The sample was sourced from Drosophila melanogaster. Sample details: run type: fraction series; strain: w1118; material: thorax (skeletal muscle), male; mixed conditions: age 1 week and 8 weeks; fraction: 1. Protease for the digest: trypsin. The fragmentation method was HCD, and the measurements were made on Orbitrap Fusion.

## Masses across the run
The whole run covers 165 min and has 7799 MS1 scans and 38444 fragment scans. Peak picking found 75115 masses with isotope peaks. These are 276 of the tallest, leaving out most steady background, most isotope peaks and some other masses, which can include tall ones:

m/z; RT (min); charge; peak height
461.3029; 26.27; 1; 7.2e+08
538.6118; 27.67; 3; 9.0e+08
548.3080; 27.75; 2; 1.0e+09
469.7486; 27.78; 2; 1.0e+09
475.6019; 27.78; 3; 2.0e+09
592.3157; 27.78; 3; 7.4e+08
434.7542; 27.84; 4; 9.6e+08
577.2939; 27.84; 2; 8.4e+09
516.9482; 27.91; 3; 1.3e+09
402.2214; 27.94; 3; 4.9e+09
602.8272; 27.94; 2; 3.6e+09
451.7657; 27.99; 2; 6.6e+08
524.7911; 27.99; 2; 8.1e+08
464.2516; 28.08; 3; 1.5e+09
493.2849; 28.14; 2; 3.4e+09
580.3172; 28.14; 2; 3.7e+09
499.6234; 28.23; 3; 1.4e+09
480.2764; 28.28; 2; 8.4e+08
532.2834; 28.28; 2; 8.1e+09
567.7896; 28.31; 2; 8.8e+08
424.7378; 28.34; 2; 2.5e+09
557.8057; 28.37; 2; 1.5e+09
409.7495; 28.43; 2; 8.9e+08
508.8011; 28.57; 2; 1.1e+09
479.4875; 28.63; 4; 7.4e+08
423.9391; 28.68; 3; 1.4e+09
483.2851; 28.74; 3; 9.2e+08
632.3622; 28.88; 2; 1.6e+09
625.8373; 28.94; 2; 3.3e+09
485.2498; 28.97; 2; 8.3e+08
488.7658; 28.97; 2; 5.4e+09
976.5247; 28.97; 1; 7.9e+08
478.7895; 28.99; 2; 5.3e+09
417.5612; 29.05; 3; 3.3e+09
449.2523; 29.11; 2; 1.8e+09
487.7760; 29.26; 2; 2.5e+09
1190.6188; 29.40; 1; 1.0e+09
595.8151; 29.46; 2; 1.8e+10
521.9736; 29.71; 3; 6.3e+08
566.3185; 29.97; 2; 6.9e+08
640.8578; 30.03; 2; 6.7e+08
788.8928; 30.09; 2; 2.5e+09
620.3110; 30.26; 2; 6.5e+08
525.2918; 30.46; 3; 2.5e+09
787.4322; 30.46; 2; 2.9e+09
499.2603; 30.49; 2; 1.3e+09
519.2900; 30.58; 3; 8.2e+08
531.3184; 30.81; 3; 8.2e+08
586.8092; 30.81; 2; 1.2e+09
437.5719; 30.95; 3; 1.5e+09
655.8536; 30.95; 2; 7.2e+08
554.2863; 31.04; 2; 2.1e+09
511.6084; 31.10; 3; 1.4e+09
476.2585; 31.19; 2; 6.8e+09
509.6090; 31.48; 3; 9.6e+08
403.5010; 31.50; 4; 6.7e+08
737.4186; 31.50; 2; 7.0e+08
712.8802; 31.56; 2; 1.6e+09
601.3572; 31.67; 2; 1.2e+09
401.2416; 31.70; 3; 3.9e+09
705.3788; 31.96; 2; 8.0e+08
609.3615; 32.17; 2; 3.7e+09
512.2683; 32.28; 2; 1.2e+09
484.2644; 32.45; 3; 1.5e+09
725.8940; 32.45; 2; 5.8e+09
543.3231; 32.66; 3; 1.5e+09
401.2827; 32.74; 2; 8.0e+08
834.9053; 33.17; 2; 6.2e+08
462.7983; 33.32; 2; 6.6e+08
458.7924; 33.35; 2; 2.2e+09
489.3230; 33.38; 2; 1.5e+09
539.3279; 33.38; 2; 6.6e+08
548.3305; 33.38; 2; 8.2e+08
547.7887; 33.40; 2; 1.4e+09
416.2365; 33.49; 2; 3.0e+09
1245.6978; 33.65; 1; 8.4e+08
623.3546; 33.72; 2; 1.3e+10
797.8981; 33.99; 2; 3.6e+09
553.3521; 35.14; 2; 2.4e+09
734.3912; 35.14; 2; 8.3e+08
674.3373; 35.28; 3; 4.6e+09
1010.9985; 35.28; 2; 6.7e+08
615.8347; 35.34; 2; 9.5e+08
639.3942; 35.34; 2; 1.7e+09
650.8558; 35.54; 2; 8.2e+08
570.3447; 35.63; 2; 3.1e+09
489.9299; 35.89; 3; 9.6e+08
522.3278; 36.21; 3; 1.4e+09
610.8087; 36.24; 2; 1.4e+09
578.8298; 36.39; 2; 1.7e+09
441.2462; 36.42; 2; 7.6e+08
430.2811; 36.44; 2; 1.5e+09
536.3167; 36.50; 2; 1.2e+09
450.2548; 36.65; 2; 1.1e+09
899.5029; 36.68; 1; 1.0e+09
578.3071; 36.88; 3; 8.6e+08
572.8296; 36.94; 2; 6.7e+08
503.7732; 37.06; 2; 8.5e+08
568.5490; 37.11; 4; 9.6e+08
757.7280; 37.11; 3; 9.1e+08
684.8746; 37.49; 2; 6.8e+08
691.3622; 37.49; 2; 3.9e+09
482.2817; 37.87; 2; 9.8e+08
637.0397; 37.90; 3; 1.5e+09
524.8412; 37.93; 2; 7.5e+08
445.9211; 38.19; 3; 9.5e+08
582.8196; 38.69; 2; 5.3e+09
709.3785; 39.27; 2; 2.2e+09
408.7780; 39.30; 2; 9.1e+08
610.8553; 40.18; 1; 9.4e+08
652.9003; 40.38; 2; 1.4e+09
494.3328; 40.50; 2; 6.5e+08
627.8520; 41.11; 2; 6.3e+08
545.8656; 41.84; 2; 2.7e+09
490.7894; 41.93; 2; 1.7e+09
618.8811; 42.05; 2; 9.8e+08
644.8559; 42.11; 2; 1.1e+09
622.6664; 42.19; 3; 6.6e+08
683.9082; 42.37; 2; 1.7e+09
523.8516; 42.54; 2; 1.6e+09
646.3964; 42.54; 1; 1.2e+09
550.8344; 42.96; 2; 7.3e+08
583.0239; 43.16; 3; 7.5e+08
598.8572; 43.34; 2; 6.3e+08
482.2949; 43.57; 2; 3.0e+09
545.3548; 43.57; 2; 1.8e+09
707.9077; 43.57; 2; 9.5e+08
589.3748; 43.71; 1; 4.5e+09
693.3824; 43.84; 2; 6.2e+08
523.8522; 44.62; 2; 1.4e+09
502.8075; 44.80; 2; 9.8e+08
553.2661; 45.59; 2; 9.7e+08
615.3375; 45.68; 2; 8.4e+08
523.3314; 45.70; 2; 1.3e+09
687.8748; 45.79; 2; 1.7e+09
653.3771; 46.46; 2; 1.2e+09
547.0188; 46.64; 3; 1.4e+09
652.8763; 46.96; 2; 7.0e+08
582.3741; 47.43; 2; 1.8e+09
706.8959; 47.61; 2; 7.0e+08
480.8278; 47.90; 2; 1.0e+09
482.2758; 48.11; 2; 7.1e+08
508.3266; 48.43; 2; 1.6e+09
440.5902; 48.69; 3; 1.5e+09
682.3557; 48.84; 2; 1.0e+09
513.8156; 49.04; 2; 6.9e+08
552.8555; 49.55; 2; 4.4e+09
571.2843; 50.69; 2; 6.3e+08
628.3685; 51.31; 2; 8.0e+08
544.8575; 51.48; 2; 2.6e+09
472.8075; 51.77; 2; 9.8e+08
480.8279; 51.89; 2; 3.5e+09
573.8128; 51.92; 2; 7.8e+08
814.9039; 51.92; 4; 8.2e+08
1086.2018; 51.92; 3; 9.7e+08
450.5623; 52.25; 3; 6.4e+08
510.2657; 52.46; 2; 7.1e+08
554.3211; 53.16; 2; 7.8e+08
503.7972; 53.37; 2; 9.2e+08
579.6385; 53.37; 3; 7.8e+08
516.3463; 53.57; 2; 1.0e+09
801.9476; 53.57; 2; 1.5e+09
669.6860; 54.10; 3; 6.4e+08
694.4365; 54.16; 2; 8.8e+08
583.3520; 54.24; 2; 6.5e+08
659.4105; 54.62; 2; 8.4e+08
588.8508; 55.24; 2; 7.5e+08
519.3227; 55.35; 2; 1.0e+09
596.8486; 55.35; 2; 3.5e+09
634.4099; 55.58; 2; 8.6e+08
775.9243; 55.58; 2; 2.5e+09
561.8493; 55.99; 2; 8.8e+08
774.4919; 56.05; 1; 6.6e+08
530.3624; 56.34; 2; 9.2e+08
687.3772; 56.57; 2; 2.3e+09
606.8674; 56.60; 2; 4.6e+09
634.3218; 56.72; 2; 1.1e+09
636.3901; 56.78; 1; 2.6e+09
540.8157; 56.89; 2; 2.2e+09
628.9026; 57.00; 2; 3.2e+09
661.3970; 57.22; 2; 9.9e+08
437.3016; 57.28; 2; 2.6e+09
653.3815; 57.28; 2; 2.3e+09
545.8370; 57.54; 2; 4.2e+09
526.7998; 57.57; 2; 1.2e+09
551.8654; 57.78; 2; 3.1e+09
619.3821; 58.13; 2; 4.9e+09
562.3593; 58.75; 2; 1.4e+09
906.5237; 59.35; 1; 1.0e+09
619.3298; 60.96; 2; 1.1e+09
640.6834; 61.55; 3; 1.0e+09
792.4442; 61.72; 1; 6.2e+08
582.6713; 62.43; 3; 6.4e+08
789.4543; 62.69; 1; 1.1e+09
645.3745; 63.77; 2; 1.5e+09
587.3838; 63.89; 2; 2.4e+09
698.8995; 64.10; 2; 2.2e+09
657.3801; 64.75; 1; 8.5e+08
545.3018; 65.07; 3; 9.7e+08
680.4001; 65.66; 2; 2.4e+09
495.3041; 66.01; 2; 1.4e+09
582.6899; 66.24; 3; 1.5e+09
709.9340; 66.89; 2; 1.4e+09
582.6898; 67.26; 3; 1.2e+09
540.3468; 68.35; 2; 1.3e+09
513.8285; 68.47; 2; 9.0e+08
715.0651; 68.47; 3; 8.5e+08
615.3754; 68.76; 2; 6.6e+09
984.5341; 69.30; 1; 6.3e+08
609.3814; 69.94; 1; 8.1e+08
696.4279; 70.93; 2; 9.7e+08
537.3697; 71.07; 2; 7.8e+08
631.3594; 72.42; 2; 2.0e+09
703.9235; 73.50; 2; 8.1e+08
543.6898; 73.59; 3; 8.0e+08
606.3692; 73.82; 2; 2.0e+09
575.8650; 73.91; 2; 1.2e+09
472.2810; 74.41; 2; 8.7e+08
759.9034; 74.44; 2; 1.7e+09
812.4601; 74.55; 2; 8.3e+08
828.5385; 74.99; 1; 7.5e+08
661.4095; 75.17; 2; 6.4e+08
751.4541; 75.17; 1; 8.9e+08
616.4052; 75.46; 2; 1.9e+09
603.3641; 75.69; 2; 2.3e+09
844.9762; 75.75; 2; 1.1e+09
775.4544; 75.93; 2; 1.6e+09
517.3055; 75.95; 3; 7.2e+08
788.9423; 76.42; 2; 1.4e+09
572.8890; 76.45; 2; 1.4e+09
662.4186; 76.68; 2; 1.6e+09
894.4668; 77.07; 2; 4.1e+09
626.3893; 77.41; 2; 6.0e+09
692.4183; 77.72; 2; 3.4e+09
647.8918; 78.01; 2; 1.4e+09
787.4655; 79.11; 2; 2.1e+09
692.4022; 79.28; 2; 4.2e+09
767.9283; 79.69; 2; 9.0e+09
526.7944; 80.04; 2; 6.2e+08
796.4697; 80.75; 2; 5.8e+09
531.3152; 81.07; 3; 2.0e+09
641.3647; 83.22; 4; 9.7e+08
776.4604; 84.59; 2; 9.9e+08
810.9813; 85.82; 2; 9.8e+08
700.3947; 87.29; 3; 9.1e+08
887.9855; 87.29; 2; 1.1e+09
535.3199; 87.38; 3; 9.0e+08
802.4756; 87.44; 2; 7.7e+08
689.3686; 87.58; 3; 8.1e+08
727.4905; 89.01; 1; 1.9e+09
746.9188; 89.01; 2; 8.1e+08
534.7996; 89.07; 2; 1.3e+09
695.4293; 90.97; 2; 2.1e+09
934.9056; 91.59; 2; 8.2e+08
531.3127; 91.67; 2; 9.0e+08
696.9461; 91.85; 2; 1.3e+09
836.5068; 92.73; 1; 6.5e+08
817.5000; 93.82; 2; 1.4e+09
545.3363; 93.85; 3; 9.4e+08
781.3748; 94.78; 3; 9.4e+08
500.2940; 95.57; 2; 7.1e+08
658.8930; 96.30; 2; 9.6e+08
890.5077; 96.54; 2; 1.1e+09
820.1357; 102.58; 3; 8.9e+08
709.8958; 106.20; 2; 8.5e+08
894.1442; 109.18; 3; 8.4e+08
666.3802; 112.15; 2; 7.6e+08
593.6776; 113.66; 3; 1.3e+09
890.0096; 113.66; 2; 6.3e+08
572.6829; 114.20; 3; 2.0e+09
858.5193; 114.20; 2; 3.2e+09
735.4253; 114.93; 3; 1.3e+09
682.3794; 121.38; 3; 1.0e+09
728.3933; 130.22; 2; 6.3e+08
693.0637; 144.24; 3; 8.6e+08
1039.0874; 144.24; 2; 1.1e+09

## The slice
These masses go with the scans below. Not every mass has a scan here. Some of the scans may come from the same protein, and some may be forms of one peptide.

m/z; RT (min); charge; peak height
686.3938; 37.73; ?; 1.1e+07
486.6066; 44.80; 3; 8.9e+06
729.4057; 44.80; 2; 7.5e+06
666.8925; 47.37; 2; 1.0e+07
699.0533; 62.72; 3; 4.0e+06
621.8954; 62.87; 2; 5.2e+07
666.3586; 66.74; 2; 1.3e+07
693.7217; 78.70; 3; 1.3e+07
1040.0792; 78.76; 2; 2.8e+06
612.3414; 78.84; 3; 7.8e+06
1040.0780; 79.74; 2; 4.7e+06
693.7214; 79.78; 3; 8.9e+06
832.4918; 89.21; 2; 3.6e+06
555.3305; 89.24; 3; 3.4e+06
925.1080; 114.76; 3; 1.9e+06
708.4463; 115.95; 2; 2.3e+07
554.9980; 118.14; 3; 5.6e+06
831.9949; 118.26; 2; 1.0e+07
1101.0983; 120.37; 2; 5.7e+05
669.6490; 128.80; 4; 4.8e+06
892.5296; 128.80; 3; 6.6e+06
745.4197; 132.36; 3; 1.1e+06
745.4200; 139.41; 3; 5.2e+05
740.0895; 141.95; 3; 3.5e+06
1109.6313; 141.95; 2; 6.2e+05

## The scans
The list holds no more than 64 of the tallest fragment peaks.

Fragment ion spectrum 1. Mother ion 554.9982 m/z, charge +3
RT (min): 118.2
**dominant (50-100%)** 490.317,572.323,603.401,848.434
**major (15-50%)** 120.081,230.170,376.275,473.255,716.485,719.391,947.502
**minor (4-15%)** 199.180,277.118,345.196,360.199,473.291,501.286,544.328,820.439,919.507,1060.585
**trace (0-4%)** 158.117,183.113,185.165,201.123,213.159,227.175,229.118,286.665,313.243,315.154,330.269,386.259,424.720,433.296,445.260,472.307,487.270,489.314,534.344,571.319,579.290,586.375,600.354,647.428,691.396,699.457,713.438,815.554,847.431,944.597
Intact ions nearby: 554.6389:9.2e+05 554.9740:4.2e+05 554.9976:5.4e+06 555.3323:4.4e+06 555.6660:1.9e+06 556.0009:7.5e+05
Peptide: [TMT6plex]-DQVFEVLLNK[TMT6plex], firm
Source protein: Fatty acyl-CoA reductase (anon-WO0140519.58, Q9VG86)
Assignments: 120.081 is immonium F | 185.165 is VL-CO internal | 199.180 is LL-CO internal | 201.123 is EV-CO internal | 213.159 is VL internal | 227.175 is LL internal | 229.118 is EV internal | 230.170 is cleaved tag | 277.118 is FE internal | 345.196 is b1+ | 376.275 is y1+ | 445.260 is a2+ | 472.307 is y2-H2O+ | 473.255 is b2+ | 473.291 is y2-NH3+ | 490.317 is y2+ | 544.328 is a3+ | 572.323 is b3+ | 586.375 is y3-NH3+ | 603.401 is y3+ | 691.396 is a4+ | 699.457 is y4-NH3+ | 716.485 is y4+ | 719.391 is b4+ | 815.554 is y5+ | 820.439 is a5+ | 848.434 is b5+ | 919.507 is a6+ | 944.597 is y6+ | 947.502 is b6+ | 1060.585 is b7+

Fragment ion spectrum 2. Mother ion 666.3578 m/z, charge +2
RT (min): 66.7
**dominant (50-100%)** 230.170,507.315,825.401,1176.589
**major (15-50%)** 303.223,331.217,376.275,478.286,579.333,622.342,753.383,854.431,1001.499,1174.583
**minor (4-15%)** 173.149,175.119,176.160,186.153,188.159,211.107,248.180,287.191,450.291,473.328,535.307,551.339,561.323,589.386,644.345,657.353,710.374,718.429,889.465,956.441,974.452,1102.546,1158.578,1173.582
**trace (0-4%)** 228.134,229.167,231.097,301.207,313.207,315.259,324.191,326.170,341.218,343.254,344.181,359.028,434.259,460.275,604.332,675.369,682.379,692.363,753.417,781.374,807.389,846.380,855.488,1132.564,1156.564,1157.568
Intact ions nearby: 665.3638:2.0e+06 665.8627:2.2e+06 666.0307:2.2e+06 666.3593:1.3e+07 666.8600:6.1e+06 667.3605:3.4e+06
Peptide: [TMT6plex]-TFTMDMK[TMT6plex], firm
Source protein: Fatty acyl-CoA reductase (anon-WO0140519.58, Q9VG86)
Assignments: 230.170 is cleaved tag | 303.223 is a1+ | 331.217 is b1+ | 376.275 is y1+ | 450.291 is a2+ | 460.275 is b2-H2O+ | 478.286 is b2+ | 507.315 is y2+ | 551.339 is a3+ | 561.323 is b3-H2O+ | 579.333 is b3+ | 604.332 is y3-H2O+ | 622.342 is y3+ | 657.353 is prec-H2O++ | 682.379 is a4+ | 692.363 is b4-H2O+ | 710.374 is b4+ | 753.383 is y4+ | 807.389 is b5-H2O+ | 825.401 is b5+ | 854.431 is y5+ | 956.441 is b6+ | 1001.499 is y6+

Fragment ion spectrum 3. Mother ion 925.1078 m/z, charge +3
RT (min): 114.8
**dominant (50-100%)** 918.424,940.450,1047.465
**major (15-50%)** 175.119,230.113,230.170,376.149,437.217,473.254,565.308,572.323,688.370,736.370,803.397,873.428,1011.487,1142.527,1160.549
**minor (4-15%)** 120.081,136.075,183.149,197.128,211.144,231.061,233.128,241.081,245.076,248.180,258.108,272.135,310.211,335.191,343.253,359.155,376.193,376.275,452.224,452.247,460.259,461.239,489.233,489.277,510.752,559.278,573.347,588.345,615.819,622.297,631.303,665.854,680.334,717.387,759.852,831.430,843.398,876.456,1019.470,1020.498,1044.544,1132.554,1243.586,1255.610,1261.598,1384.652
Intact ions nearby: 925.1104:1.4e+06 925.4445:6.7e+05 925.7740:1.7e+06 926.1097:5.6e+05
Peptide: [TMT6plex]-TEIDDDELTQELMAPYDIYNR, firm
Source protein: LP23833p (Dmel\CG10514, Q9VBT6)
Assignments: 136.075 is immonium Y | 175.119 is y1+ | 230.113 is TQ internal | 230.170 is cleaved tag | 231.061 is DD internal | 245.076 is DE internal | 258.108 is QE internal | 272.135 is y2-NH3+ | 359.155 is TQE internal | 376.149 is PYD internal | 452.224 is y3+ | 460.259 is b2+ | 489.233 is PYDI internal | 565.308 is y4+ | 573.347 is b3+ | 680.334 is y5+ | 688.370 is b4+ | 803.397 is b5+ | 843.398 is y6+ | 918.424 is b6+ | 940.450 is y7+ | 1011.487 is y8+ | 1019.470 is a7+ | 1047.465 is b7+ | 1132.554 is a8+ | 1142.527 is y9+ | 1160.549 is b8+ | 1243.586 is b9-H2O+ | 1255.610 is y10+ | 1261.598 is b9+ | 1384.652 is y11+

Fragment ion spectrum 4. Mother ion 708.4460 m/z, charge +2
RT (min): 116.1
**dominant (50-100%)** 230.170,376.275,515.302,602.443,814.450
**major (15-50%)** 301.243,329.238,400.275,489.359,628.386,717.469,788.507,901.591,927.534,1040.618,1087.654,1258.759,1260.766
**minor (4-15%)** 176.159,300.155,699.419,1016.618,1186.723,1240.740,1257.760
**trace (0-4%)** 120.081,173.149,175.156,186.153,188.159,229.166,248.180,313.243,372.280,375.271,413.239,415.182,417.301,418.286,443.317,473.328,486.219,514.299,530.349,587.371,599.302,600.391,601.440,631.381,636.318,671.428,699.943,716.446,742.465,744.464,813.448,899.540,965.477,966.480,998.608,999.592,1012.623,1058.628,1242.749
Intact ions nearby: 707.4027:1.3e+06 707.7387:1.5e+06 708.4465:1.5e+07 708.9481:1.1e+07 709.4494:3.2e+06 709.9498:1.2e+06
Peptide: [TMT6plex]-VADIADLLK[TMT6plex], firm
Source protein: Zinc carboxypeptidase A 1 (CG2915, Q86P95)
Assignments: 230.170 is cleaved tag | 300.155 is ADI internal | 301.243 is a1+ | 329.238 is b1+ | 372.280 is a2+ | 376.275 is y1+ | 400.275 is b2+ | 413.239 is IADL internal | 415.182 is DIAD internal | 489.359 is y2+ | 515.302 is b3+ | 600.391 is a4+ | 602.443 is y3+ | 628.386 is b4+ | 671.428 is a5+ | 699.419 is b5+ | 717.469 is y4+ | 788.507 is y5+ | 814.450 is b6+ | 899.540 is a7+ | 901.591 is y6+ | 927.534 is b7+ | 998.608 is y7-H2O+ | 999.592 is y7-NH3+ | 1012.623 is a8+ | 1016.618 is y7+ | 1040.618 is b8+ | 1087.654 is y8+

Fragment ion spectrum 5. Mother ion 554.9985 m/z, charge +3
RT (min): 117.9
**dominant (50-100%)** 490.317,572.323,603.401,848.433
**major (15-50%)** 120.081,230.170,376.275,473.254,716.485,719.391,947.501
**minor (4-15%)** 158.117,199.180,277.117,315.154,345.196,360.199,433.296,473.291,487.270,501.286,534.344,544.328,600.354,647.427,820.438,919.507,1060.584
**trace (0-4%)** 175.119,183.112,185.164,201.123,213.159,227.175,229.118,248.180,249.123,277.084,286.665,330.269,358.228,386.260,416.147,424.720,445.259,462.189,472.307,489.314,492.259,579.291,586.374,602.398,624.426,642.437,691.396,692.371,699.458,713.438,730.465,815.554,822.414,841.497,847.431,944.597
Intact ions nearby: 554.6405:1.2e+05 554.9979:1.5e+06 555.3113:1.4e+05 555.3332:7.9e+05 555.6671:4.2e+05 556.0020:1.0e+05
Same precursor as scan 1 and at about the same time. Recurring here: scan 1's b6+, b7+, y1+, y2+, y3+, y4+, y5+ and y6+.
Peptide: [TMT6plex]-DQVFEVLLNK[TMT6plex], firm
Source protein: Fatty acyl-CoA reductase (anon-WO0140519.58, Q9VG86)
Assignments: 120.081 is immonium F | 185.164 is VL-CO internal | 199.180 is LL-CO internal | 201.123 is EV-CO internal | 213.159 is VL internal | 227.175 is LL internal | 229.118 is EV internal | 230.170 is cleaved tag | 249.123 is FE-CO internal | 277.117 is FE internal | 345.196 is b1+ | 376.275 is y1+ | 445.259 is a2+ | 472.307 is y2-H2O+ | 473.254 is b2+ | 473.291 is y2-NH3+ | 490.317 is y2+ | 544.328 is a3+ | 572.323 is b3+ | 586.374 is y3-NH3+ | 603.401 is y3+ | 691.396 is a4+ | 699.458 is y4-NH3+ | 716.485 is y4+ | 719.391 is b4+ | 815.554 is y5+ | 820.438 is a5+ | 848.433 is b5+ | 919.507 is a6+ | 944.597 is y6+ | 947.501 is b6+ | 1060.584 is b7+

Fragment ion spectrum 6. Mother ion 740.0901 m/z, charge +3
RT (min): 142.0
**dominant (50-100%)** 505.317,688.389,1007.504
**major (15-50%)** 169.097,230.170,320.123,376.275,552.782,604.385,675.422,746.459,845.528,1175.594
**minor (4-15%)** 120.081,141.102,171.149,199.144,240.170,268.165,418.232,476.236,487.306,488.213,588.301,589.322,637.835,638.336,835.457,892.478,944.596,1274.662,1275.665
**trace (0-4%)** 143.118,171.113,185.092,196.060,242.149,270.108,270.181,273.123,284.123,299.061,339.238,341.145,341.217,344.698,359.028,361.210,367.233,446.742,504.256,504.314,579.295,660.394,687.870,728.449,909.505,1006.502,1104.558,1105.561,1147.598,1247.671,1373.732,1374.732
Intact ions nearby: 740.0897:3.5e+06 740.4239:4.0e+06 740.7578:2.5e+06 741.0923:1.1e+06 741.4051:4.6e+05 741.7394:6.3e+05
Peptide: [TMT6plex]-MDLVFGDPAVVVAAVEK[TMT6plex], firm
Source protein: La-related protein Larp4B (Larp4B, Q9I7T7)
Assignments: 120.081 is immonium F | 141.102 is PA-CO internal | 143.118 is AV-CO internal | 169.097 is PA internal | 171.113 is AV internal | 171.149 is VV-CO internal | 199.144 is VV internal | 230.170 is cleaved tag | 242.149 is VAA internal | 268.165 is PAV internal | 270.108 is GDP internal | 270.181 is AVV internal | 284.123 is DPA internal | 320.123 is FGD internal | 341.145 is GDPA internal | 341.217 is VVAA internal | 361.210 is b1+ | 367.233 is PAVV internal | 376.275 is y1+ | 476.236 is b2+ | 487.306 is y2-H2O+ | 505.317 is y2+ | 589.322 is b3+ | 604.385 is y3+ | 660.394 is a4+ | 675.422 is y4+ | 688.389 is b4+ | 728.449 is y5-H2O+ | 746.459 is y5+ | 835.457 is b5+ | 845.528 is y6+ | 892.478 is b6+ | 944.596 is y7+ | 1007.504 is b7+ | 1104.558 is b8+ | 1105.561 is b8+ iso1 | 1147.598 is a9+ | 1175.594 is b9+ | 1274.662 is b10+ | 1275.665 is b10+ iso1 | 1373.732 is b11+ | 1374.732 is b11+ iso1

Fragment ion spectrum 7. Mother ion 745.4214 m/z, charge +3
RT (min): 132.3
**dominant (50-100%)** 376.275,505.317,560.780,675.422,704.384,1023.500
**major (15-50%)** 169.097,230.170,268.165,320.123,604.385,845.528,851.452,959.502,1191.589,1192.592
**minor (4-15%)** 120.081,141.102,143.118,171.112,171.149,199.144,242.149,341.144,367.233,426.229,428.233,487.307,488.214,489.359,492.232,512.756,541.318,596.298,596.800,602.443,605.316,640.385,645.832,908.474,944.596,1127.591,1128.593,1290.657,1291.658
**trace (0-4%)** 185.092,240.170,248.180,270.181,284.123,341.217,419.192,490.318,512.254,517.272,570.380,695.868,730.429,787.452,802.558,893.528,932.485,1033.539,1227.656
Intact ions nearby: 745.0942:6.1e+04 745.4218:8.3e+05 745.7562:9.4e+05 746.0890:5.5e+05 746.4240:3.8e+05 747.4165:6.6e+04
Compared with scan 6, this peptide measures about 15.99 Da heavier. Shared peaks include scan 6's y1+, y2+, y3+, y4+, y6+ and y7+. Shifted by that mass: scan 6's b2+ to 492.232, b3+ to 605.316, b4+ to 704.384, b5+ to 851.452, b6+ to 908.474.
Peptide: [TMT6plex]-M[Oxidation]DLVFGDPAVVVAAVEK[TMT6plex], firm
Source protein: La-related protein Larp4B (Larp4B, Q9I7T7)
Assignments: 120.081 is immonium F | 141.102 is PA-CO internal | 143.118 is AV-CO internal | 169.097 is PA internal | 171.112 is AV internal | 171.149 is VV-CO internal | 199.144 is VV internal | 230.170 is cleaved tag | 242.149 is VAA internal | 268.165 is PAV internal | 270.181 is AVV internal | 284.123 is DPA internal | 320.123 is FGD internal | 341.144 is GDPA internal | 341.217 is VVAA internal | 367.233 is PAVV internal | 376.275 is y1+ | 419.192 is VFGD internal | 428.233 is b2-CH4SO+ | 487.307 is y2-H2O+ | 492.232 is b2+ | 505.317 is y2+ | 541.318 is b3-CH4SO+ | 604.385 is y3+ | 605.316 is b3+ | 640.385 is b4-CH4SO+ | 675.422 is y4+ | 704.384 is b4+ | 787.452 is b5-CH4SO+ | 845.528 is y6+ | 851.452 is b5+ | 908.474 is b6+ | 944.596 is y7+ | 959.502 is b7-CH4SO+ | 1023.500 is b7+ | 1127.591 is b9-CH4SO+ | 1128.593 is b9-CH4SO+ iso1 | 1191.589 is b9+ | 1192.592 is b9+ iso1 | 1290.657 is b10+ | 1291.658 is b10+ iso1

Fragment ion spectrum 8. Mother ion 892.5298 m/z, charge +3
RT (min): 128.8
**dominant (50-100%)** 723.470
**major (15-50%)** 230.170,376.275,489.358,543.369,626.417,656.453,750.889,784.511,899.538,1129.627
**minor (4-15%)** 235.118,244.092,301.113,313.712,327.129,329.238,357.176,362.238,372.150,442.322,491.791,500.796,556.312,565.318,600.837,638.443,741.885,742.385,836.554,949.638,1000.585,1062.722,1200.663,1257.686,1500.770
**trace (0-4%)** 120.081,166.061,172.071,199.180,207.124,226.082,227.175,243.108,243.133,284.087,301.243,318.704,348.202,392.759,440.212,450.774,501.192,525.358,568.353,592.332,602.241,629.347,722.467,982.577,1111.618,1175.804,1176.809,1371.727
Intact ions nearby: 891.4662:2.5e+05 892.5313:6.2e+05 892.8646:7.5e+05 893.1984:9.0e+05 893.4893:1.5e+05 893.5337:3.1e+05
Peptide: [TMT6plex]-VITIQDTEAGNELILLPHLK[TMT6plex], firm
Source protein: Hemolectin (Hml, Q9U5D0)
Assignments: 172.071 is GN internal | 199.180 is LI-CO internal | 207.124 is PH-CO internal | 227.175 is LI internal | 230.170 is cleaved tag | 235.118 is PH internal | 243.108 is AGN internal | 243.133 is EL internal | 244.092 is QD internal | 301.113 is GNE internal | 301.243 is a1+ | 313.712 is y3++ | 329.238 is b1+ | 348.202 is LPH internal | 357.176 is IQD internal | 362.238 is y4++ | 372.150 is EAGN internal | 376.275 is y1+ | 442.322 is b2+ | 489.358 is y2+ | 525.358 is b3-H2O+ | 543.369 is b3+ | 626.417 is y3+ | 638.443 is b4-H2O+ | 656.453 is b4+ | 723.470 is y4+ | 784.511 is b5+ | 836.554 is y5+ | 899.538 is b6+ | 949.638 is y6+ | 982.577 is b7-H2O+ | 1000.585 is b7+ | 1062.722 is y7+ | 1111.618 is b8-H2O+ | 1129.627 is b8+ | 1175.804 is y8+ | 1176.809 is y8+ iso1 | 1200.663 is b9+ | 1257.686 is b10+ | 1371.727 is b11+ | 1500.770 is b12+

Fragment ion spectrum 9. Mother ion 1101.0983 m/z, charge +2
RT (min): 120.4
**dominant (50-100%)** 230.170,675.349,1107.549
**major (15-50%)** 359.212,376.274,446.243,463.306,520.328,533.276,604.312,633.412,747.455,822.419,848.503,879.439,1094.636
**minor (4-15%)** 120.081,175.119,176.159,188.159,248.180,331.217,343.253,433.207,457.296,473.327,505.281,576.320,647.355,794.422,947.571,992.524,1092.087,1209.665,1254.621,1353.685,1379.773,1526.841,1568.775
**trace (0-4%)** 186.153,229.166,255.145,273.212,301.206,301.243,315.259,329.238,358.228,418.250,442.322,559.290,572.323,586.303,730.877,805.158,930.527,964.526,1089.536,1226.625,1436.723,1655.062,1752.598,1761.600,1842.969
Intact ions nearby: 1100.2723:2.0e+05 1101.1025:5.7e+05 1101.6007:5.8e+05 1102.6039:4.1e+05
Peptide: [TMT6plex]-ESSAAFGLDFVTNLGSK[TMT6plex], firm
Source protein: FI01459p (Fam114A, Q9VF39)
Assignments: 120.081 is immonium F | 230.170 is cleaved tag | 331.217 is a1+ | 359.212 is b1+ | 376.274 is y1+ | 418.250 is a2+ | 433.207 is FGLD internal | 446.243 is b2+ | 463.306 is y2+ | 505.281 is a3+ | 520.328 is y3+ | 533.276 is b3+ | 576.320 is a4+ | 586.303 is b4-H2O+ | 604.312 is b4+ | 633.412 is y4+ | 647.355 is a5+ | 675.349 is b5+ | 747.455 is y5+ | 794.422 is a6+ | 822.419 is b6+ | 848.503 is y6+ | 879.439 is b7+ | 947.571 is y7+ | 964.526 is a8+ | 992.524 is b8+ | 1089.536 is b9-H2O+ | 1092.087 is prec-H2O++ | 1094.636 is y8+ | 1107.549 is b9+ | 1209.665 is y9+ | 1226.625 is a10+ | 1254.621 is b10+ | 1353.685 is b11+ | 1379.773 is y11+ | 1436.723 is b12-H2O+ | 1526.841 is y12+ | 1568.775 is b13+ | 1842.969 is y16+

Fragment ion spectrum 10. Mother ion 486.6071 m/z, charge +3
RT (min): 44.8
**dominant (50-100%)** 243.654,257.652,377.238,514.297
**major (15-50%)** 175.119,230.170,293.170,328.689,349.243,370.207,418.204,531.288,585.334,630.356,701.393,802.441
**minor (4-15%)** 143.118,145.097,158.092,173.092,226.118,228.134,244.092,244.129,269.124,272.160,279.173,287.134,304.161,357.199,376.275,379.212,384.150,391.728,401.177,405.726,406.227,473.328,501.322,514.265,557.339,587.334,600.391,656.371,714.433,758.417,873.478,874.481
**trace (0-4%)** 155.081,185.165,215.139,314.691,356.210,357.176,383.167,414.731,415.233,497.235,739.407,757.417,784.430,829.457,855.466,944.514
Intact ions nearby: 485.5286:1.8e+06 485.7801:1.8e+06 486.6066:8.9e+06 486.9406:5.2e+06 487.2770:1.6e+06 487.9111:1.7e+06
Peptide: [TMT6plex]-FHAATAVLNER, firm
Source protein: LP23833p (Dmel\CG10514, Q9VBT6)
Assignments: 145.097 is AT-CO internal | 155.081 is AT-H2O internal | 158.092 is y1-NH3+ | 173.092 is AT internal | 175.119 is y1+ | 226.118 is AAT-H2O internal | 228.134 is LN internal | 230.170 is cleaved tag | 244.092 is NE internal | 244.129 is AAT internal | 257.652 is b2++ | 272.160 is TAV internal | 287.134 is y2-NH3+ | 293.170 is b3++ | 304.161 is y2+ | 328.689 is b4++ | 349.243 is a1+ | 357.176 is LNE internal | 370.207 is b5-H2O++ | 377.238 is b1+ | 379.212 is b5++ | 401.177 is y3-NH3+ | 405.726 is b6-H2O++ | 414.731 is b6++ | 415.233 is b6++ iso1 | 418.204 is y3+ | 514.265 is y4-NH3+ | 514.297 is b2+ | 531.288 is y4+ | 557.339 is a3+ | 585.334 is b3+ | 630.356 is y5+ | 656.371 is b4+ | 701.393 is y6+ | 739.407 is b5-H2O+ | 757.417 is b5+ | 784.430 is y7-H2O+ | 802.441 is y7+ | 855.466 is y8-H2O+ | 873.478 is y8+ | 874.481 is y8+ iso1 | 944.514 is y9+

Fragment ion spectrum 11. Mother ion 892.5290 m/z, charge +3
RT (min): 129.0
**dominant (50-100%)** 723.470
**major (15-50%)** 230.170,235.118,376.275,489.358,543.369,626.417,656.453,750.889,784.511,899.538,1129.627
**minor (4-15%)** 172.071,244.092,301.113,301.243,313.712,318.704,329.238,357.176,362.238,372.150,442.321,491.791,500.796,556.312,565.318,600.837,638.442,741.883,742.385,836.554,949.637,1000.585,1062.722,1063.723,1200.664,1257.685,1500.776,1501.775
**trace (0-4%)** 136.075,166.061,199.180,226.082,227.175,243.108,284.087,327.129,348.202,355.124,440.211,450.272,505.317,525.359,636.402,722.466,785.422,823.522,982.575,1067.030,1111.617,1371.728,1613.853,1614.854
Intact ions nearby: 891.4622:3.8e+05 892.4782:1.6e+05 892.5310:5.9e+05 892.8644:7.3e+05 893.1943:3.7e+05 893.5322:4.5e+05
The same precursor as scan 8 and at about the same time. Shared peaks include scan 8's y2+, y3+, y3++, y4+, y4++, y5+, y6+ and y7+.
Peptide: [TMT6plex]-VITIQDTEAGNELILLPHLK[TMT6plex], firm
Source protein: Hemolectin (Hml, Q9U5D0)
Assignments: 172.071 is GN internal | 199.180 is LI-CO internal | 227.175 is LI internal | 230.170 is cleaved tag | 235.118 is PH internal | 243.108 is AGN internal | 244.092 is QD internal | 301.113 is GNE internal | 301.243 is a1+ | 313.712 is y3++ | 329.238 is b1+ | 348.202 is LPH internal | 357.176 is IQD internal | 362.238 is y4++ | 372.150 is EAGN internal | 376.275 is y1+ | 442.321 is b2+ | 489.358 is y2+ | 525.359 is b3-H2O+ | 543.369 is b3+ | 626.417 is y3+ | 638.442 is b4-H2O+ | 656.453 is b4+ | 723.470 is y4+ | 784.511 is b5+ | 836.554 is y5+ | 899.538 is b6+ | 949.637 is y6+ | 982.575 is b7-H2O+ | 1000.585 is b7+ | 1062.722 is y7+ | 1063.723 is y7+ iso1 | 1111.617 is b8-H2O+ | 1129.627 is b8+ | 1200.664 is b9+ | 1257.685 is b10+ | 1371.728 is b11+ | 1500.776 is b12+ | 1501.775 is b12+ iso1 | 1613.853 is b13+ | 1614.854 is b13+ iso1

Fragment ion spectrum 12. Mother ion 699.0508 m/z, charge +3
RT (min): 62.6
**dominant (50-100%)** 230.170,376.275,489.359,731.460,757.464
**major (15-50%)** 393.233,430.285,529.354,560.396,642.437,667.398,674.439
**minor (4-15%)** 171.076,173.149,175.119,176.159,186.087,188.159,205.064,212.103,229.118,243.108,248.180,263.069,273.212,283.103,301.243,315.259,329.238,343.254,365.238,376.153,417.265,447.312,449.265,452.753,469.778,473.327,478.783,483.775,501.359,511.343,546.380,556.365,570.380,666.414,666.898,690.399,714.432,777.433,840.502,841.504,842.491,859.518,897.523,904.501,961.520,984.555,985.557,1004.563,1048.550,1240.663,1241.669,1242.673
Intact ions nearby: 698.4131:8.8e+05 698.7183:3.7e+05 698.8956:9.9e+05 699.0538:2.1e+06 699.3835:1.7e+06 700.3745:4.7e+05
Peptide: [TMT6plex]-VTVLDM[Oxidation]GSSTQGNAIK[TMT6plex], firm
Source protein: Zinc carboxypeptidase A 1 (CG2915, Q86P95)
Assignments: 186.087 is QG internal | 205.064 is M[Oxidation]G internal | 229.118 is LD internal | 230.170 is cleaved tag | 243.108 is GNA internal | 263.069 is DM[Oxidation] internal | 301.243 is a1+ | 329.238 is b1+ | 376.153 is LDM[Oxidation] internal | 376.275 is y1+ | 430.285 is b2+ | 489.359 is y2+ | 501.359 is a3+ | 511.343 is b3-H2O+ | 529.354 is b3+ | 560.396 is y3+ | 642.437 is b4+ | 674.439 is y4+ | 714.432 is y5-NH3+ | 731.460 is y5+ | 757.464 is b5+ | 840.502 is b6-CH4SO+ | 842.491 is y6-NH3+ | 859.518 is y6+ | 897.523 is b7-CH4SO+ | 904.501 is b6+ | 961.520 is b7+ | 984.555 is b8-CH4SO+ | 985.557 is b8-CH4SO+ iso1 | 1048.550 is b8+

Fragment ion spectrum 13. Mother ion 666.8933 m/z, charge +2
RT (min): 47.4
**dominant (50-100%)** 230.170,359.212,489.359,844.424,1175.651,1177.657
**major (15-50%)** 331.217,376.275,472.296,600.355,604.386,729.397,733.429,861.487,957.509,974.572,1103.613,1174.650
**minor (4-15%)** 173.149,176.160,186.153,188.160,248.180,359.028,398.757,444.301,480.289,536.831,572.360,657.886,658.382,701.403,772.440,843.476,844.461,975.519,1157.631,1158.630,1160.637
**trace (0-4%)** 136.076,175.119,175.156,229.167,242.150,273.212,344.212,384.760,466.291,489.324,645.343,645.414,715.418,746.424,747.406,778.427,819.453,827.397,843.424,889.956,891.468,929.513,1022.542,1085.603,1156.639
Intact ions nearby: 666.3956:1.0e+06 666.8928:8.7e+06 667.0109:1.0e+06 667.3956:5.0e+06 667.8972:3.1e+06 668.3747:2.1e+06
Peptide: [TMT6plex]-ELQEDLK[TMT6plex], firm
Source protein: Cytochrome P450 4g15 (Cyp4g15, Q9VYY4)
Assignments: 230.170 is cleaved tag | 242.150 is LQ internal | 331.217 is a1+ | 359.212 is b1+ | 376.275 is y1+ | 444.301 is a2+ | 472.296 is b2+ | 489.359 is y2+ | 572.360 is a3+ | 600.355 is b3+ | 604.386 is y3+ | 657.886 is prec-H2O++ | 658.382 is prec-NH3++ | 701.403 is a4+ | 715.418 is y4-H2O+ | 729.397 is b4+ | 733.429 is y4+ | 827.397 is b5-NH3+ | 843.476 is y5-H2O+ | 844.424 is b5+ | 844.461 is y5-NH3+ | 861.487 is y5+ | 929.513 is a6+ | 957.509 is b6+ | 974.572 is y6+

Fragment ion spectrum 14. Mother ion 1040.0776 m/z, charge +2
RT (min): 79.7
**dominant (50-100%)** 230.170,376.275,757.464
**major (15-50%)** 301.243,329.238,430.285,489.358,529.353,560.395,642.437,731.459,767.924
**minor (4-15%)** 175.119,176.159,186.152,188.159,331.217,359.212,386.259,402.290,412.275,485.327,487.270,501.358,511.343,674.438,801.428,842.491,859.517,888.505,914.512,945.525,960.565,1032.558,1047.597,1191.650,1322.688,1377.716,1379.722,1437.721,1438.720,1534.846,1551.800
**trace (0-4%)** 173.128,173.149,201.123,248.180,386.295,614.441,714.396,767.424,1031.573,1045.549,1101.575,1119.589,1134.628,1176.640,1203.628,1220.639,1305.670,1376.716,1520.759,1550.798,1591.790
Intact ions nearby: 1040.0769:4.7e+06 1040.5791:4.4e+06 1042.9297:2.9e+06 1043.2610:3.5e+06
Compared with scan 12, this peptide measures about 15.99 Da lighter. The peaks in common include that scan's b4+, b5+, y1+, y2+, y3+, y4+, y5+ and y6+. Moved by the same mass: scan 12's b6+ to 888.505, b7+ to 945.525, b8+ to 1032.558.
Peptide: [TMT6plex]-VTVLDMGSSTQGNAIK[TMT6plex], firm
Source protein: Zinc carboxypeptidase A 1 (CG2915, Q86P95)
Assignments: 173.128 is TV-CO internal | 201.123 is TV internal | 230.170 is cleaved tag | 301.243 is a1+ | 329.238 is b1+ | 376.275 is y1+ | 402.290 is a2+ | 412.275 is b2-H2O+ | 430.285 is b2+ | 489.358 is y2+ | 501.358 is a3+ | 511.343 is b3-H2O+ | 529.353 is b3+ | 560.395 is y3+ | 614.441 is a4+ | 642.437 is b4+ | 674.438 is y4+ | 731.459 is y5+ | 757.464 is b5+ | 842.491 is y6-NH3+ | 859.517 is y6+ | 888.505 is b6+ | 945.525 is b7+ | 960.565 is y7+ | 1031.573 is prec-NH3++ | 1032.558 is b8+ | 1047.597 is y8+ | 1101.575 is b9-H2O+ | 1119.589 is b9+ | 1134.628 is y9+ | 1191.650 is y10+ | 1220.639 is b10+ | 1305.670 is y11-NH3+ | 1322.688 is y11+ | 1437.721 is y12+ | 1438.720 is y12+ iso1 | 1550.798 is y13+ | 1551.800 is y13+ iso1

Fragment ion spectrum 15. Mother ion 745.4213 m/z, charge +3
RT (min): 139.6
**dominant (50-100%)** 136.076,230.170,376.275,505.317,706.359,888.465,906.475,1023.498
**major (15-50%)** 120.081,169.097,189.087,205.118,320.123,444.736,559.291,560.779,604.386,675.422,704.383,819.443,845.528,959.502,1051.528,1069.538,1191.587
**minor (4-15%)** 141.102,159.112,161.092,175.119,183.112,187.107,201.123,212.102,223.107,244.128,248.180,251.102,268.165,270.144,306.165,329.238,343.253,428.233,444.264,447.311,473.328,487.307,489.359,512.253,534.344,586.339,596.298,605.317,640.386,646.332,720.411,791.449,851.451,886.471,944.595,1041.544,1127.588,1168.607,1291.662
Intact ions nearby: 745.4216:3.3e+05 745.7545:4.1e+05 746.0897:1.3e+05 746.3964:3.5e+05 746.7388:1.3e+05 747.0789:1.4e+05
The same precursor as scan 7, but 7 min later. Recurring here: that scan's b7+, b9+, y1+, y2+, y3+, y4+, y6+ and y7+.
Peptide: [TMT6plex]-M[Oxidation]DLVFGDPAVVVAAVEK[TMT6plex], firm
Source protein: La-related protein Larp4B (Larp4B, Q9I7T7)
Assignments: 120.081 is immonium F | 230.170 is cleaved tag | 268.165 is PAV internal | 320.123 is FGD internal | 376.275 is y1+ | 428.233 is b2-CH4SO+ | 487.307 is y2-H2O+ | 505.317 is y2+ | 604.386 is y3+ | 605.317 is b3+ | 640.386 is b4-CH4SO+ | 675.422 is y4+ | 704.383 is b4+ | 845.528 is y6+ | 851.451 is b5+ | 944.595 is y7+ | 959.502 is b7-CH4SO+ | 1023.498 is b7+ | 1127.588 is b9-CH4SO+ | 1191.587 is b9+

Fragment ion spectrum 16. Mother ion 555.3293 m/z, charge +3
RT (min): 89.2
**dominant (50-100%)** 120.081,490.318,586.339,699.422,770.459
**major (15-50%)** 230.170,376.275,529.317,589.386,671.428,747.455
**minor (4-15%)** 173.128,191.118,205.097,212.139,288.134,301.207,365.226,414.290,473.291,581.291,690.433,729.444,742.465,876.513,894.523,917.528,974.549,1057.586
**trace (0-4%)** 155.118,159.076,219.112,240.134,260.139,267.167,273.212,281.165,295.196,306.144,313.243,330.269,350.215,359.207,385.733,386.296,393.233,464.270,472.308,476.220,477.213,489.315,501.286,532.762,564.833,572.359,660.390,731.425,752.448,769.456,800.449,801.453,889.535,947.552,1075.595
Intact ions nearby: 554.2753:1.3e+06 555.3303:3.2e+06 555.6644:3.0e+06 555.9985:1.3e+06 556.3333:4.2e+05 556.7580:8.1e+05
Peptide: [TMT6plex]-AIDGLAFGTVNK[TMT6plex], firm
Source protein: Uncharacterized protein, isoform B (Dmel\CG7737, A0A0B4LET0)
Assignments: 120.081 is immonium F | 159.076 is GT internal | 191.118 is AF-CO internal | 205.097 is FG internal | 219.112 is AF internal | 230.170 is cleaved tag | 273.212 is a1+ | 288.134 is FGT-H2O internal | 295.196 is y3++ | 301.207 is b1+ | 306.144 is FGT internal | 365.226 is y5-H2O++ | 376.275 is y1+ | 386.296 is a2+ | 414.290 is b2+ | 472.308 is y2-H2O+ | 473.291 is y2-NH3+ | 490.318 is y2+ | 529.317 is b3+ | 572.359 is y3-NH3+ | 586.339 is b4+ | 589.386 is y3+ | 671.428 is a5+ | 690.433 is y4+ | 699.422 is b5+ | 729.444 is y5-H2O+ | 742.465 is a6+ | 747.455 is y5+ | 752.448 is b6-H2O+ | 770.459 is b6+ | 876.513 is y6-H2O+ | 889.535 is a7+ | 894.523 is y6+ | 917.528 is b7+ | 947.552 is y7-H2O+ | 974.549 is b8+ | 1057.586 is b9-H2O+ | 1075.595 is b9+

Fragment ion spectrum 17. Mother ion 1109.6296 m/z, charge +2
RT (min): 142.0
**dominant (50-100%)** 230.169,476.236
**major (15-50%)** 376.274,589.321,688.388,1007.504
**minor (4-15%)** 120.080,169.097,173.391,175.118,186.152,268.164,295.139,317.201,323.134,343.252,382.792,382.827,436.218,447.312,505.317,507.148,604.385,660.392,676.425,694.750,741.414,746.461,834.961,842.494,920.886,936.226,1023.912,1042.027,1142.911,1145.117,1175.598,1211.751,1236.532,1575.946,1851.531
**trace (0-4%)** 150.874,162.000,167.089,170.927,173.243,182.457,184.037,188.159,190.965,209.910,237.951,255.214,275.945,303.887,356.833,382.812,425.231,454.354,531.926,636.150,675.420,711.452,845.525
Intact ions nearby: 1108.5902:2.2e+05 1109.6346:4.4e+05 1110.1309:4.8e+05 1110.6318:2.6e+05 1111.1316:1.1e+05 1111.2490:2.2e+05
The same neutral mass as scan 6, in a different charge state and at about the same time. Recurring here: that scan's b7+, b9+, y1+, y2+, y3+, y4+, y5+ and y6+.
Peptide: [TMT6plex]-MDLVFGDPAVVVAAVEK[TMT6plex], firm
Source protein: La-related protein Larp4B (Larp4B, Q9I7T7)
Assignments: 120.080 is immonium F | 169.097 is PA internal | 230.169 is cleaved tag | 268.164 is PAV internal | 376.274 is y1+ | 476.236 is b2+ | 505.317 is y2+ | 589.321 is b3+ | 604.385 is y3+ | 660.392 is a4+ | 675.420 is y4+ | 688.388 is b4+ | 746.461 is y5+ | 845.525 is y6+ | 1007.504 is b7+ | 1175.598 is b9+ | 1211.751 is y10+

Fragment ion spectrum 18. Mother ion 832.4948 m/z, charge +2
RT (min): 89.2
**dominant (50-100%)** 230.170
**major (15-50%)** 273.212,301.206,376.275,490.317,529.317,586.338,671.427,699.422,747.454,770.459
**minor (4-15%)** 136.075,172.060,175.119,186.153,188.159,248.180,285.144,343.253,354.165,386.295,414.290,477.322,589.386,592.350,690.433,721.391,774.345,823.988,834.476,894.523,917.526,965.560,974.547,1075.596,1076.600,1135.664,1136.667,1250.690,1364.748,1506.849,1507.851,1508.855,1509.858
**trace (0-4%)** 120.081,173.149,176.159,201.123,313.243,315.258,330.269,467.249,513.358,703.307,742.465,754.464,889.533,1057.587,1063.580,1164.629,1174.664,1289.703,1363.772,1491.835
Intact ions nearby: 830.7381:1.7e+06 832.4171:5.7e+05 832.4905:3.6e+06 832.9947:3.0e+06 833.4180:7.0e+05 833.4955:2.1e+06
The same neutral mass as scan 16, in a different charge state and at about the same time. Shared peaks include scan 16's b8+, b9+, y1+, y2+, y3+, y4+, y5+ and y6+.
Peptide: [TMT6plex]-AIDGLAFGTVNK[TMT6plex], firm
Source protein: Uncharacterized protein, isoform B (Dmel\CG7737, A0A0B4LET0)
Assignments: 120.081 is immonium F | 201.123 is TV internal | 230.170 is cleaved tag | 273.212 is a1+ | 301.206 is b1+ | 376.275 is y1+ | 386.295 is a2+ | 414.290 is b2+ | 490.317 is y2+ | 529.317 is b3+ | 586.338 is b4+ | 589.386 is y3+ | 671.427 is a5+ | 690.433 is y4+ | 699.422 is b5+ | 742.465 is a6+ | 747.454 is y5+ | 770.459 is b6+ | 889.533 is a7+ | 894.523 is y6+ | 917.526 is b7+ | 965.560 is y7+ | 974.547 is b8+ | 1057.587 is b9-H2O+ | 1075.596 is b9+ | 1076.600 is b9+ iso1 | 1135.664 is y9+ | 1136.667 is y9+ iso1 | 1174.664 is b10+ | 1250.690 is y10+ | 1363.772 is y11+

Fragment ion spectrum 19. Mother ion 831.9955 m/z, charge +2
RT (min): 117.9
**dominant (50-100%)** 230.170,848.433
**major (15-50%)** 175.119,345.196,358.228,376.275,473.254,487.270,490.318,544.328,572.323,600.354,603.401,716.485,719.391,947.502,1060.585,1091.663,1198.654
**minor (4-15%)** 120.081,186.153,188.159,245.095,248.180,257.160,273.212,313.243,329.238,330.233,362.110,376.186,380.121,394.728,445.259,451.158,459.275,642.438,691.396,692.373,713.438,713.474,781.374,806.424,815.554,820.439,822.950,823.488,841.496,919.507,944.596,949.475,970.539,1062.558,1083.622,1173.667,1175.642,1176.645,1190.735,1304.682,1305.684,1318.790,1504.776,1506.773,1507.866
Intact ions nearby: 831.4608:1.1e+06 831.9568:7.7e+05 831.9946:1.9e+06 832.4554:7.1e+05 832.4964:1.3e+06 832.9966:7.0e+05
The same neutral mass as scan 5, at another charge and at about the same time. Shared peaks include that scan's b6+, b7+, y1+, y2+, y3+, y4+, y5+ and y6+.
Peptide: [TMT6plex]-DQVFEVLLNK[TMT6plex], firm
Source protein: Fatty acyl-CoA reductase (anon-WO0140519.58, Q9VG86)
Assignments: 120.081 is immonium F | 230.170 is cleaved tag | 345.196 is b1+ | 376.186 is VFE internal | 376.275 is y1+ | 445.259 is a2+ | 473.254 is b2+ | 490.318 is y2+ | 544.328 is a3+ | 572.323 is b3+ | 603.401 is y3+ | 691.396 is a4+ | 716.485 is y4+ | 719.391 is b4+ | 815.554 is y5+ | 820.439 is a5+ | 823.488 is prec-NH3++ | 848.433 is b5+ | 919.507 is a6+ | 944.596 is y6+ | 947.502 is b6+ | 1060.585 is b7+ | 1091.663 is y7+ | 1173.667 is b8+ | 1190.735 is y8+ | 1318.790 is y9+
Probable co-eluting peptide: [TMT6plex]-QEIIQELSSMVR [z=2] - 175.119 is y1+ | 487.270 is b2+ | 600.354 is b3+ | 692.373 is y6+ | 713.438 is b4+ | 841.496 is b5+ | 949.475 is y8+ | 970.539 is b6+ | 1062.558 is y9+ | 1083.622 is b7+ | 1175.642 is y10+ | 1304.682 is y11+

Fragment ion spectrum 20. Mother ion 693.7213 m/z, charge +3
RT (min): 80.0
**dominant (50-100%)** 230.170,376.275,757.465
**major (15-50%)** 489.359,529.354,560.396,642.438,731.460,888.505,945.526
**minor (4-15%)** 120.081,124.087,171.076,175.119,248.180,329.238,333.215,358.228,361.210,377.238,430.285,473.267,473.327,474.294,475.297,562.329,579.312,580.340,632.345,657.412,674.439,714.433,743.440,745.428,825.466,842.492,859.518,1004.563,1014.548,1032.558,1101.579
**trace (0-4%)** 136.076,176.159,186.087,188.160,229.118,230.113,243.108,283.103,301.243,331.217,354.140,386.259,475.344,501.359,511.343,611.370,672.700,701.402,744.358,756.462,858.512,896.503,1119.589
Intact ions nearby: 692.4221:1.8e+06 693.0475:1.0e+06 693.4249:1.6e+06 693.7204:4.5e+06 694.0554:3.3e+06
The same neutral mass as scan 14, at another charge and at about the same time. The peaks in common include scan 14's b8+, b9+, y1+, y2+, y3+, y4+, y5+ and y6+.
Peptide: [TMT6plex]-VTVLDMGSSTQGNAIK[TMT6plex], firm
Source protein: Zinc carboxypeptidase A 1 (CG2915, Q86P95)
Assignments: 186.087 is QG internal | 229.118 is LD internal | 230.113 is TQ internal | 230.170 is cleaved tag | 243.108 is GNA internal | 301.243 is a1+ | 329.238 is b1+ | 376.275 is y1+ | 430.285 is b2+ | 489.359 is y2+ | 501.359 is a3+ | 511.343 is b3-H2O+ | 529.354 is b3+ | 560.396 is y3+ | 642.438 is b4+ | 657.412 is y4-NH3+ | 674.439 is y4+ | 714.433 is y5-NH3+ | 731.460 is y5+ | 757.465 is b5+ | 842.492 is y6-NH3+ | 859.518 is y6+ | 888.505 is b6+ | 945.526 is b7+ | 1004.563 is a8+ | 1014.548 is b8-H2O+ | 1032.558 is b8+ | 1101.579 is b9-H2O+ | 1119.589 is b9+

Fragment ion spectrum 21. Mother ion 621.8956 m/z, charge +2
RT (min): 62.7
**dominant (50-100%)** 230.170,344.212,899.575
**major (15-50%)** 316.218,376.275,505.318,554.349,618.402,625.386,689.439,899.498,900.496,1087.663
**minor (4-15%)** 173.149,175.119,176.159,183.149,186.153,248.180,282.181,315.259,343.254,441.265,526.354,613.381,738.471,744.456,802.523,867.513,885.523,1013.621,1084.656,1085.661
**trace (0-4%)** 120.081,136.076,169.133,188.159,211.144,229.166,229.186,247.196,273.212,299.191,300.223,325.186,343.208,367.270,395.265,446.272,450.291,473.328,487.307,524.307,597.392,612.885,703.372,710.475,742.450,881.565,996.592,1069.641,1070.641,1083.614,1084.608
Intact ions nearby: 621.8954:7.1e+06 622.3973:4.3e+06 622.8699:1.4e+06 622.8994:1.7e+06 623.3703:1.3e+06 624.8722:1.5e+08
Peptide: [TMT6plex]-NPLALEK[TMT6plex], firm
Source protein: Fatty acyl-CoA reductase (anon-WO0140519.58, Q9VG86)
Assignments: 183.149 is PL-CO internal | 211.144 is PL internal | 230.170 is cleaved tag | 282.181 is PLA internal | 316.218 is a1+ | 344.212 is b1+ | 376.275 is y1+ | 395.265 is PLAL internal | 441.265 is b2+ | 450.291 is y6++ | 487.307 is y2-H2O+ | 505.318 is y2+ | 524.307 is PLALE internal | 526.354 is a3+ | 554.349 is b3+ | 597.392 is a4+ | 612.885 is prec-H2O++ | 613.381 is prec-NH3++ | 618.402 is y3+ | 625.386 is b4+ | 689.439 is y4+ | 710.475 is a5+ | 738.471 is b5+ | 802.523 is y5+ | 867.513 is b6+ | 881.565 is y6-H2O+ | 899.575 is y6+

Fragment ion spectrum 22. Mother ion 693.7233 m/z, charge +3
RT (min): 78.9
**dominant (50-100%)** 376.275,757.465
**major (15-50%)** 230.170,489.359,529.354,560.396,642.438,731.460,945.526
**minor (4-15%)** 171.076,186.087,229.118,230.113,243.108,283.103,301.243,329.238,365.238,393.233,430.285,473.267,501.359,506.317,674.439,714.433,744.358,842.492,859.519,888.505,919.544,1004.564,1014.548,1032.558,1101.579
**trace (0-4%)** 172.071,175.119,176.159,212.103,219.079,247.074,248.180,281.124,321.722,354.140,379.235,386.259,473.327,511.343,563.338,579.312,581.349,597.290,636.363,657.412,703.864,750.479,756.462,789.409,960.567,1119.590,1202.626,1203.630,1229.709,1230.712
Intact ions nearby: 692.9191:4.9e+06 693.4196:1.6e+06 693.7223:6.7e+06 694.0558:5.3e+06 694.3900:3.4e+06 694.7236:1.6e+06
Same precursor as scan 20. The peaks in common include that scan's b8+, b9+, y1+, y2+, y3+, y4+, y5+ and y6+.
Peptide: [TMT6plex]-VTVLDMGSSTQGNAIK[TMT6plex], firm
Source protein: Zinc carboxypeptidase A 1 (CG2915, Q86P95)
Assignments: 172.071 is GN internal | 186.087 is QG internal | 212.103 is TQ-H2O internal | 219.079 is DM-CO internal | 229.118 is LD internal | 230.113 is TQ internal | 230.170 is cleaved tag | 243.108 is GNA internal | 247.074 is DM internal | 301.243 is a1+ | 329.238 is b1+ | 376.275 is y1+ | 430.285 is b2+ | 489.359 is y2+ | 501.359 is a3+ | 511.343 is b3-H2O+ | 529.354 is b3+ | 560.396 is y3+ | 642.438 is b4+ | 657.412 is y4-NH3+ | 674.439 is y4+ | 714.433 is y5-NH3+ | 731.460 is y5+ | 757.465 is b5+ | 842.492 is y6-NH3+ | 859.519 is y6+ | 888.505 is b6+ | 945.526 is b7+ | 960.567 is y7+ | 1004.564 is a8+ | 1014.548 is b8-H2O+ | 1032.558 is b8+ | 1101.579 is b9-H2O+ | 1119.590 is b9+ | 1202.626 is b10-H2O+ | 1203.630 is b10-H2O+ iso1

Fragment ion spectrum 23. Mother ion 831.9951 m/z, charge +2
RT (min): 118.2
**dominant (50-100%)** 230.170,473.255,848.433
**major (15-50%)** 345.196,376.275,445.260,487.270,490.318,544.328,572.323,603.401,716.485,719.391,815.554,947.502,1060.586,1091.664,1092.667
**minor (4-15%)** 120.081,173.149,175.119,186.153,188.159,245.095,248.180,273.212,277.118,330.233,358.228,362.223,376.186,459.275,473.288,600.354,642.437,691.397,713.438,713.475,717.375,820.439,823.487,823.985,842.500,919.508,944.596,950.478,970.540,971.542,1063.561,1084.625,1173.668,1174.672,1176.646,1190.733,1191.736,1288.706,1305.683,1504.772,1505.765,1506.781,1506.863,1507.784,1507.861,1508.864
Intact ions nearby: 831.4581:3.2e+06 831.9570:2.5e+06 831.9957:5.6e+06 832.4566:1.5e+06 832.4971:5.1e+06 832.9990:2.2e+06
The same precursor as scan 19 and at about the same time. Recurring here: scan 19's y1+, y2+, y3+, y4+, y5+, y6+, y7+ and y8+.
Peptide: [TMT6plex]-DQVFEVLLNK[TMT6plex], firm
Source protein: Fatty acyl-CoA reductase (anon-WO0140519.58, Q9VG86)
Assignments: 120.081 is immonium F | 230.170 is cleaved tag | 277.118 is FE internal | 345.196 is b1+ | 376.186 is VFE internal | 376.275 is y1+ | 445.260 is a2+ | 473.255 is b2+ | 473.288 is y2-NH3+ | 490.318 is y2+ | 544.328 is a3+ | 572.323 is b3+ | 603.401 is y3+ | 691.397 is a4+ | 716.485 is y4+ | 719.391 is b4+ | 815.554 is y5+ | 820.439 is a5+ | 823.487 is prec-NH3++ | 823.985 is prec-NH3++ iso1 | 848.433 is b5+ | 919.508 is a6+ | 944.596 is y6+ | 947.502 is b6+ | 1060.586 is b7+ | 1091.664 is y7+ | 1092.667 is y7+ iso1 | 1173.668 is b8+ | 1174.672 is b8+ iso1 | 1190.733 is y8+ | 1191.736 is y8+ iso1

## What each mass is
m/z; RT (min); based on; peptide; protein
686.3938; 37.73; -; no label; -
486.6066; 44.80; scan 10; [TMT6plex]-FHAATAVLNER; LP23833p (Q9VBT6)
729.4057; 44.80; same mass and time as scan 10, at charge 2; [TMT6plex]-FHAATAVLNER; LP23833p (Q9VBT6)
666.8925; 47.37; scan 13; [TMT6plex]-ELQEDLK[TMT6plex]; Cyp4g15
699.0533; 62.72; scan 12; [TMT6plex]-VTVLDM[Oxidation]GSSTQGNAIK[TMT6plex]; Zinc carboxypeptidase A 1 (Q86P95)
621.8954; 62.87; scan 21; [TMT6plex]-NPLALEK[TMT6plex]; Fatty acyl-CoA reductase (Q9VG86)
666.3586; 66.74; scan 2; [TMT6plex]-TFTMDMK[TMT6plex]; Fatty acyl-CoA reductase (Q9VG86)
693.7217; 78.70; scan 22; [TMT6plex]-VTVLDMGSSTQGNAIK[TMT6plex]; Zinc carboxypeptidase A 1 (Q86P95)
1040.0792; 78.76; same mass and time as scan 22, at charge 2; [TMT6plex]-VTVLDMGSSTQGNAIK[TMT6plex]; Zinc carboxypeptidase A 1 (Q86P95)
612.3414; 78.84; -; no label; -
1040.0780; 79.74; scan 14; [TMT6plex]-VTVLDMGSSTQGNAIK[TMT6plex]; Zinc carboxypeptidase A 1 (Q86P95)
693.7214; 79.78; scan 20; [TMT6plex]-VTVLDMGSSTQGNAIK[TMT6plex]; Zinc carboxypeptidase A 1 (Q86P95)
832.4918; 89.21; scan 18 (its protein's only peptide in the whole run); [TMT6plex]-AIDGLAFGTVNK[TMT6plex]; Uncharacterized protein, isoform B (A0A0B4LET0) (rests on one peptide)
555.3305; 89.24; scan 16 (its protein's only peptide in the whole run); [TMT6plex]-AIDGLAFGTVNK[TMT6plex]; Uncharacterized protein, isoform B (A0A0B4LET0) (rests on one peptide)
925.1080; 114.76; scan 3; [TMT6plex]-TEIDDDELTQELMAPYDIYNR; LP23833p (Q9VBT6)
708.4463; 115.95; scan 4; [TMT6plex]-VADIADLLK[TMT6plex]; Zinc carboxypeptidase A 1 (Q86P95)
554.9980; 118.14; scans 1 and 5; [TMT6plex]-DQVFEVLLNK[TMT6plex]; Fatty acyl-CoA reductase (Q9VG86)
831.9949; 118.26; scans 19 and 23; [TMT6plex]-DQVFEVLLNK[TMT6plex]; Fatty acyl-CoA reductase (Q9VG86)
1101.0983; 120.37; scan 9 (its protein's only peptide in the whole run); [TMT6plex]-ESSAAFGLDFVTNLGSK[TMT6plex]; Fam114A (rests on one peptide)
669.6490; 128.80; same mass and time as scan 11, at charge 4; [TMT6plex]-VITIQDTEAGNELILLPHLK[TMT6plex]; Hml
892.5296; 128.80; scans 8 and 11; [TMT6plex]-VITIQDTEAGNELILLPHLK[TMT6plex]; Hml
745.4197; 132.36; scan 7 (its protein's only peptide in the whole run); [TMT6plex]-M[Oxidation]DLVFGDPAVVVAAVEK[TMT6plex]; Larp4B (rests on one peptide)
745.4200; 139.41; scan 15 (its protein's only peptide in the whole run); [TMT6plex]-M[Oxidation]DLVFGDPAVVVAAVEK[TMT6plex]; Larp4B (rests on one peptide)
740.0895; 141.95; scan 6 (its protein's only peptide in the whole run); [TMT6plex]-MDLVFGDPAVVVAAVEK[TMT6plex]; Larp4B (rests on one peptide)
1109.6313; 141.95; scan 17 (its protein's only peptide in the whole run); [TMT6plex]-MDLVFGDPAVVVAAVEK[TMT6plex]; Larp4B (rests on one peptide)

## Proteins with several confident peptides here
- Scans 1, 2, 5, 19, 21 and 23: 3 peptides of Fatty acyl-CoA reductase (anon-WO0140519.58, Q9VG86). These scans cover residues 62-78 and 404-410 of its 501 residues.
- Scans 3 and 10: 2 peptides of LP23833p (Dmel\CG10514, Q9VBT6). These scans cover residues 70-90 and 163-173 of its 413 residues.
- Scans 4, 12, 14, 20 and 22: 2 peptides of Zinc carboxypeptidase A 1 (CG2915, Q86P95). These scans cover residues 106-114 and 174-189 of its 453 residues.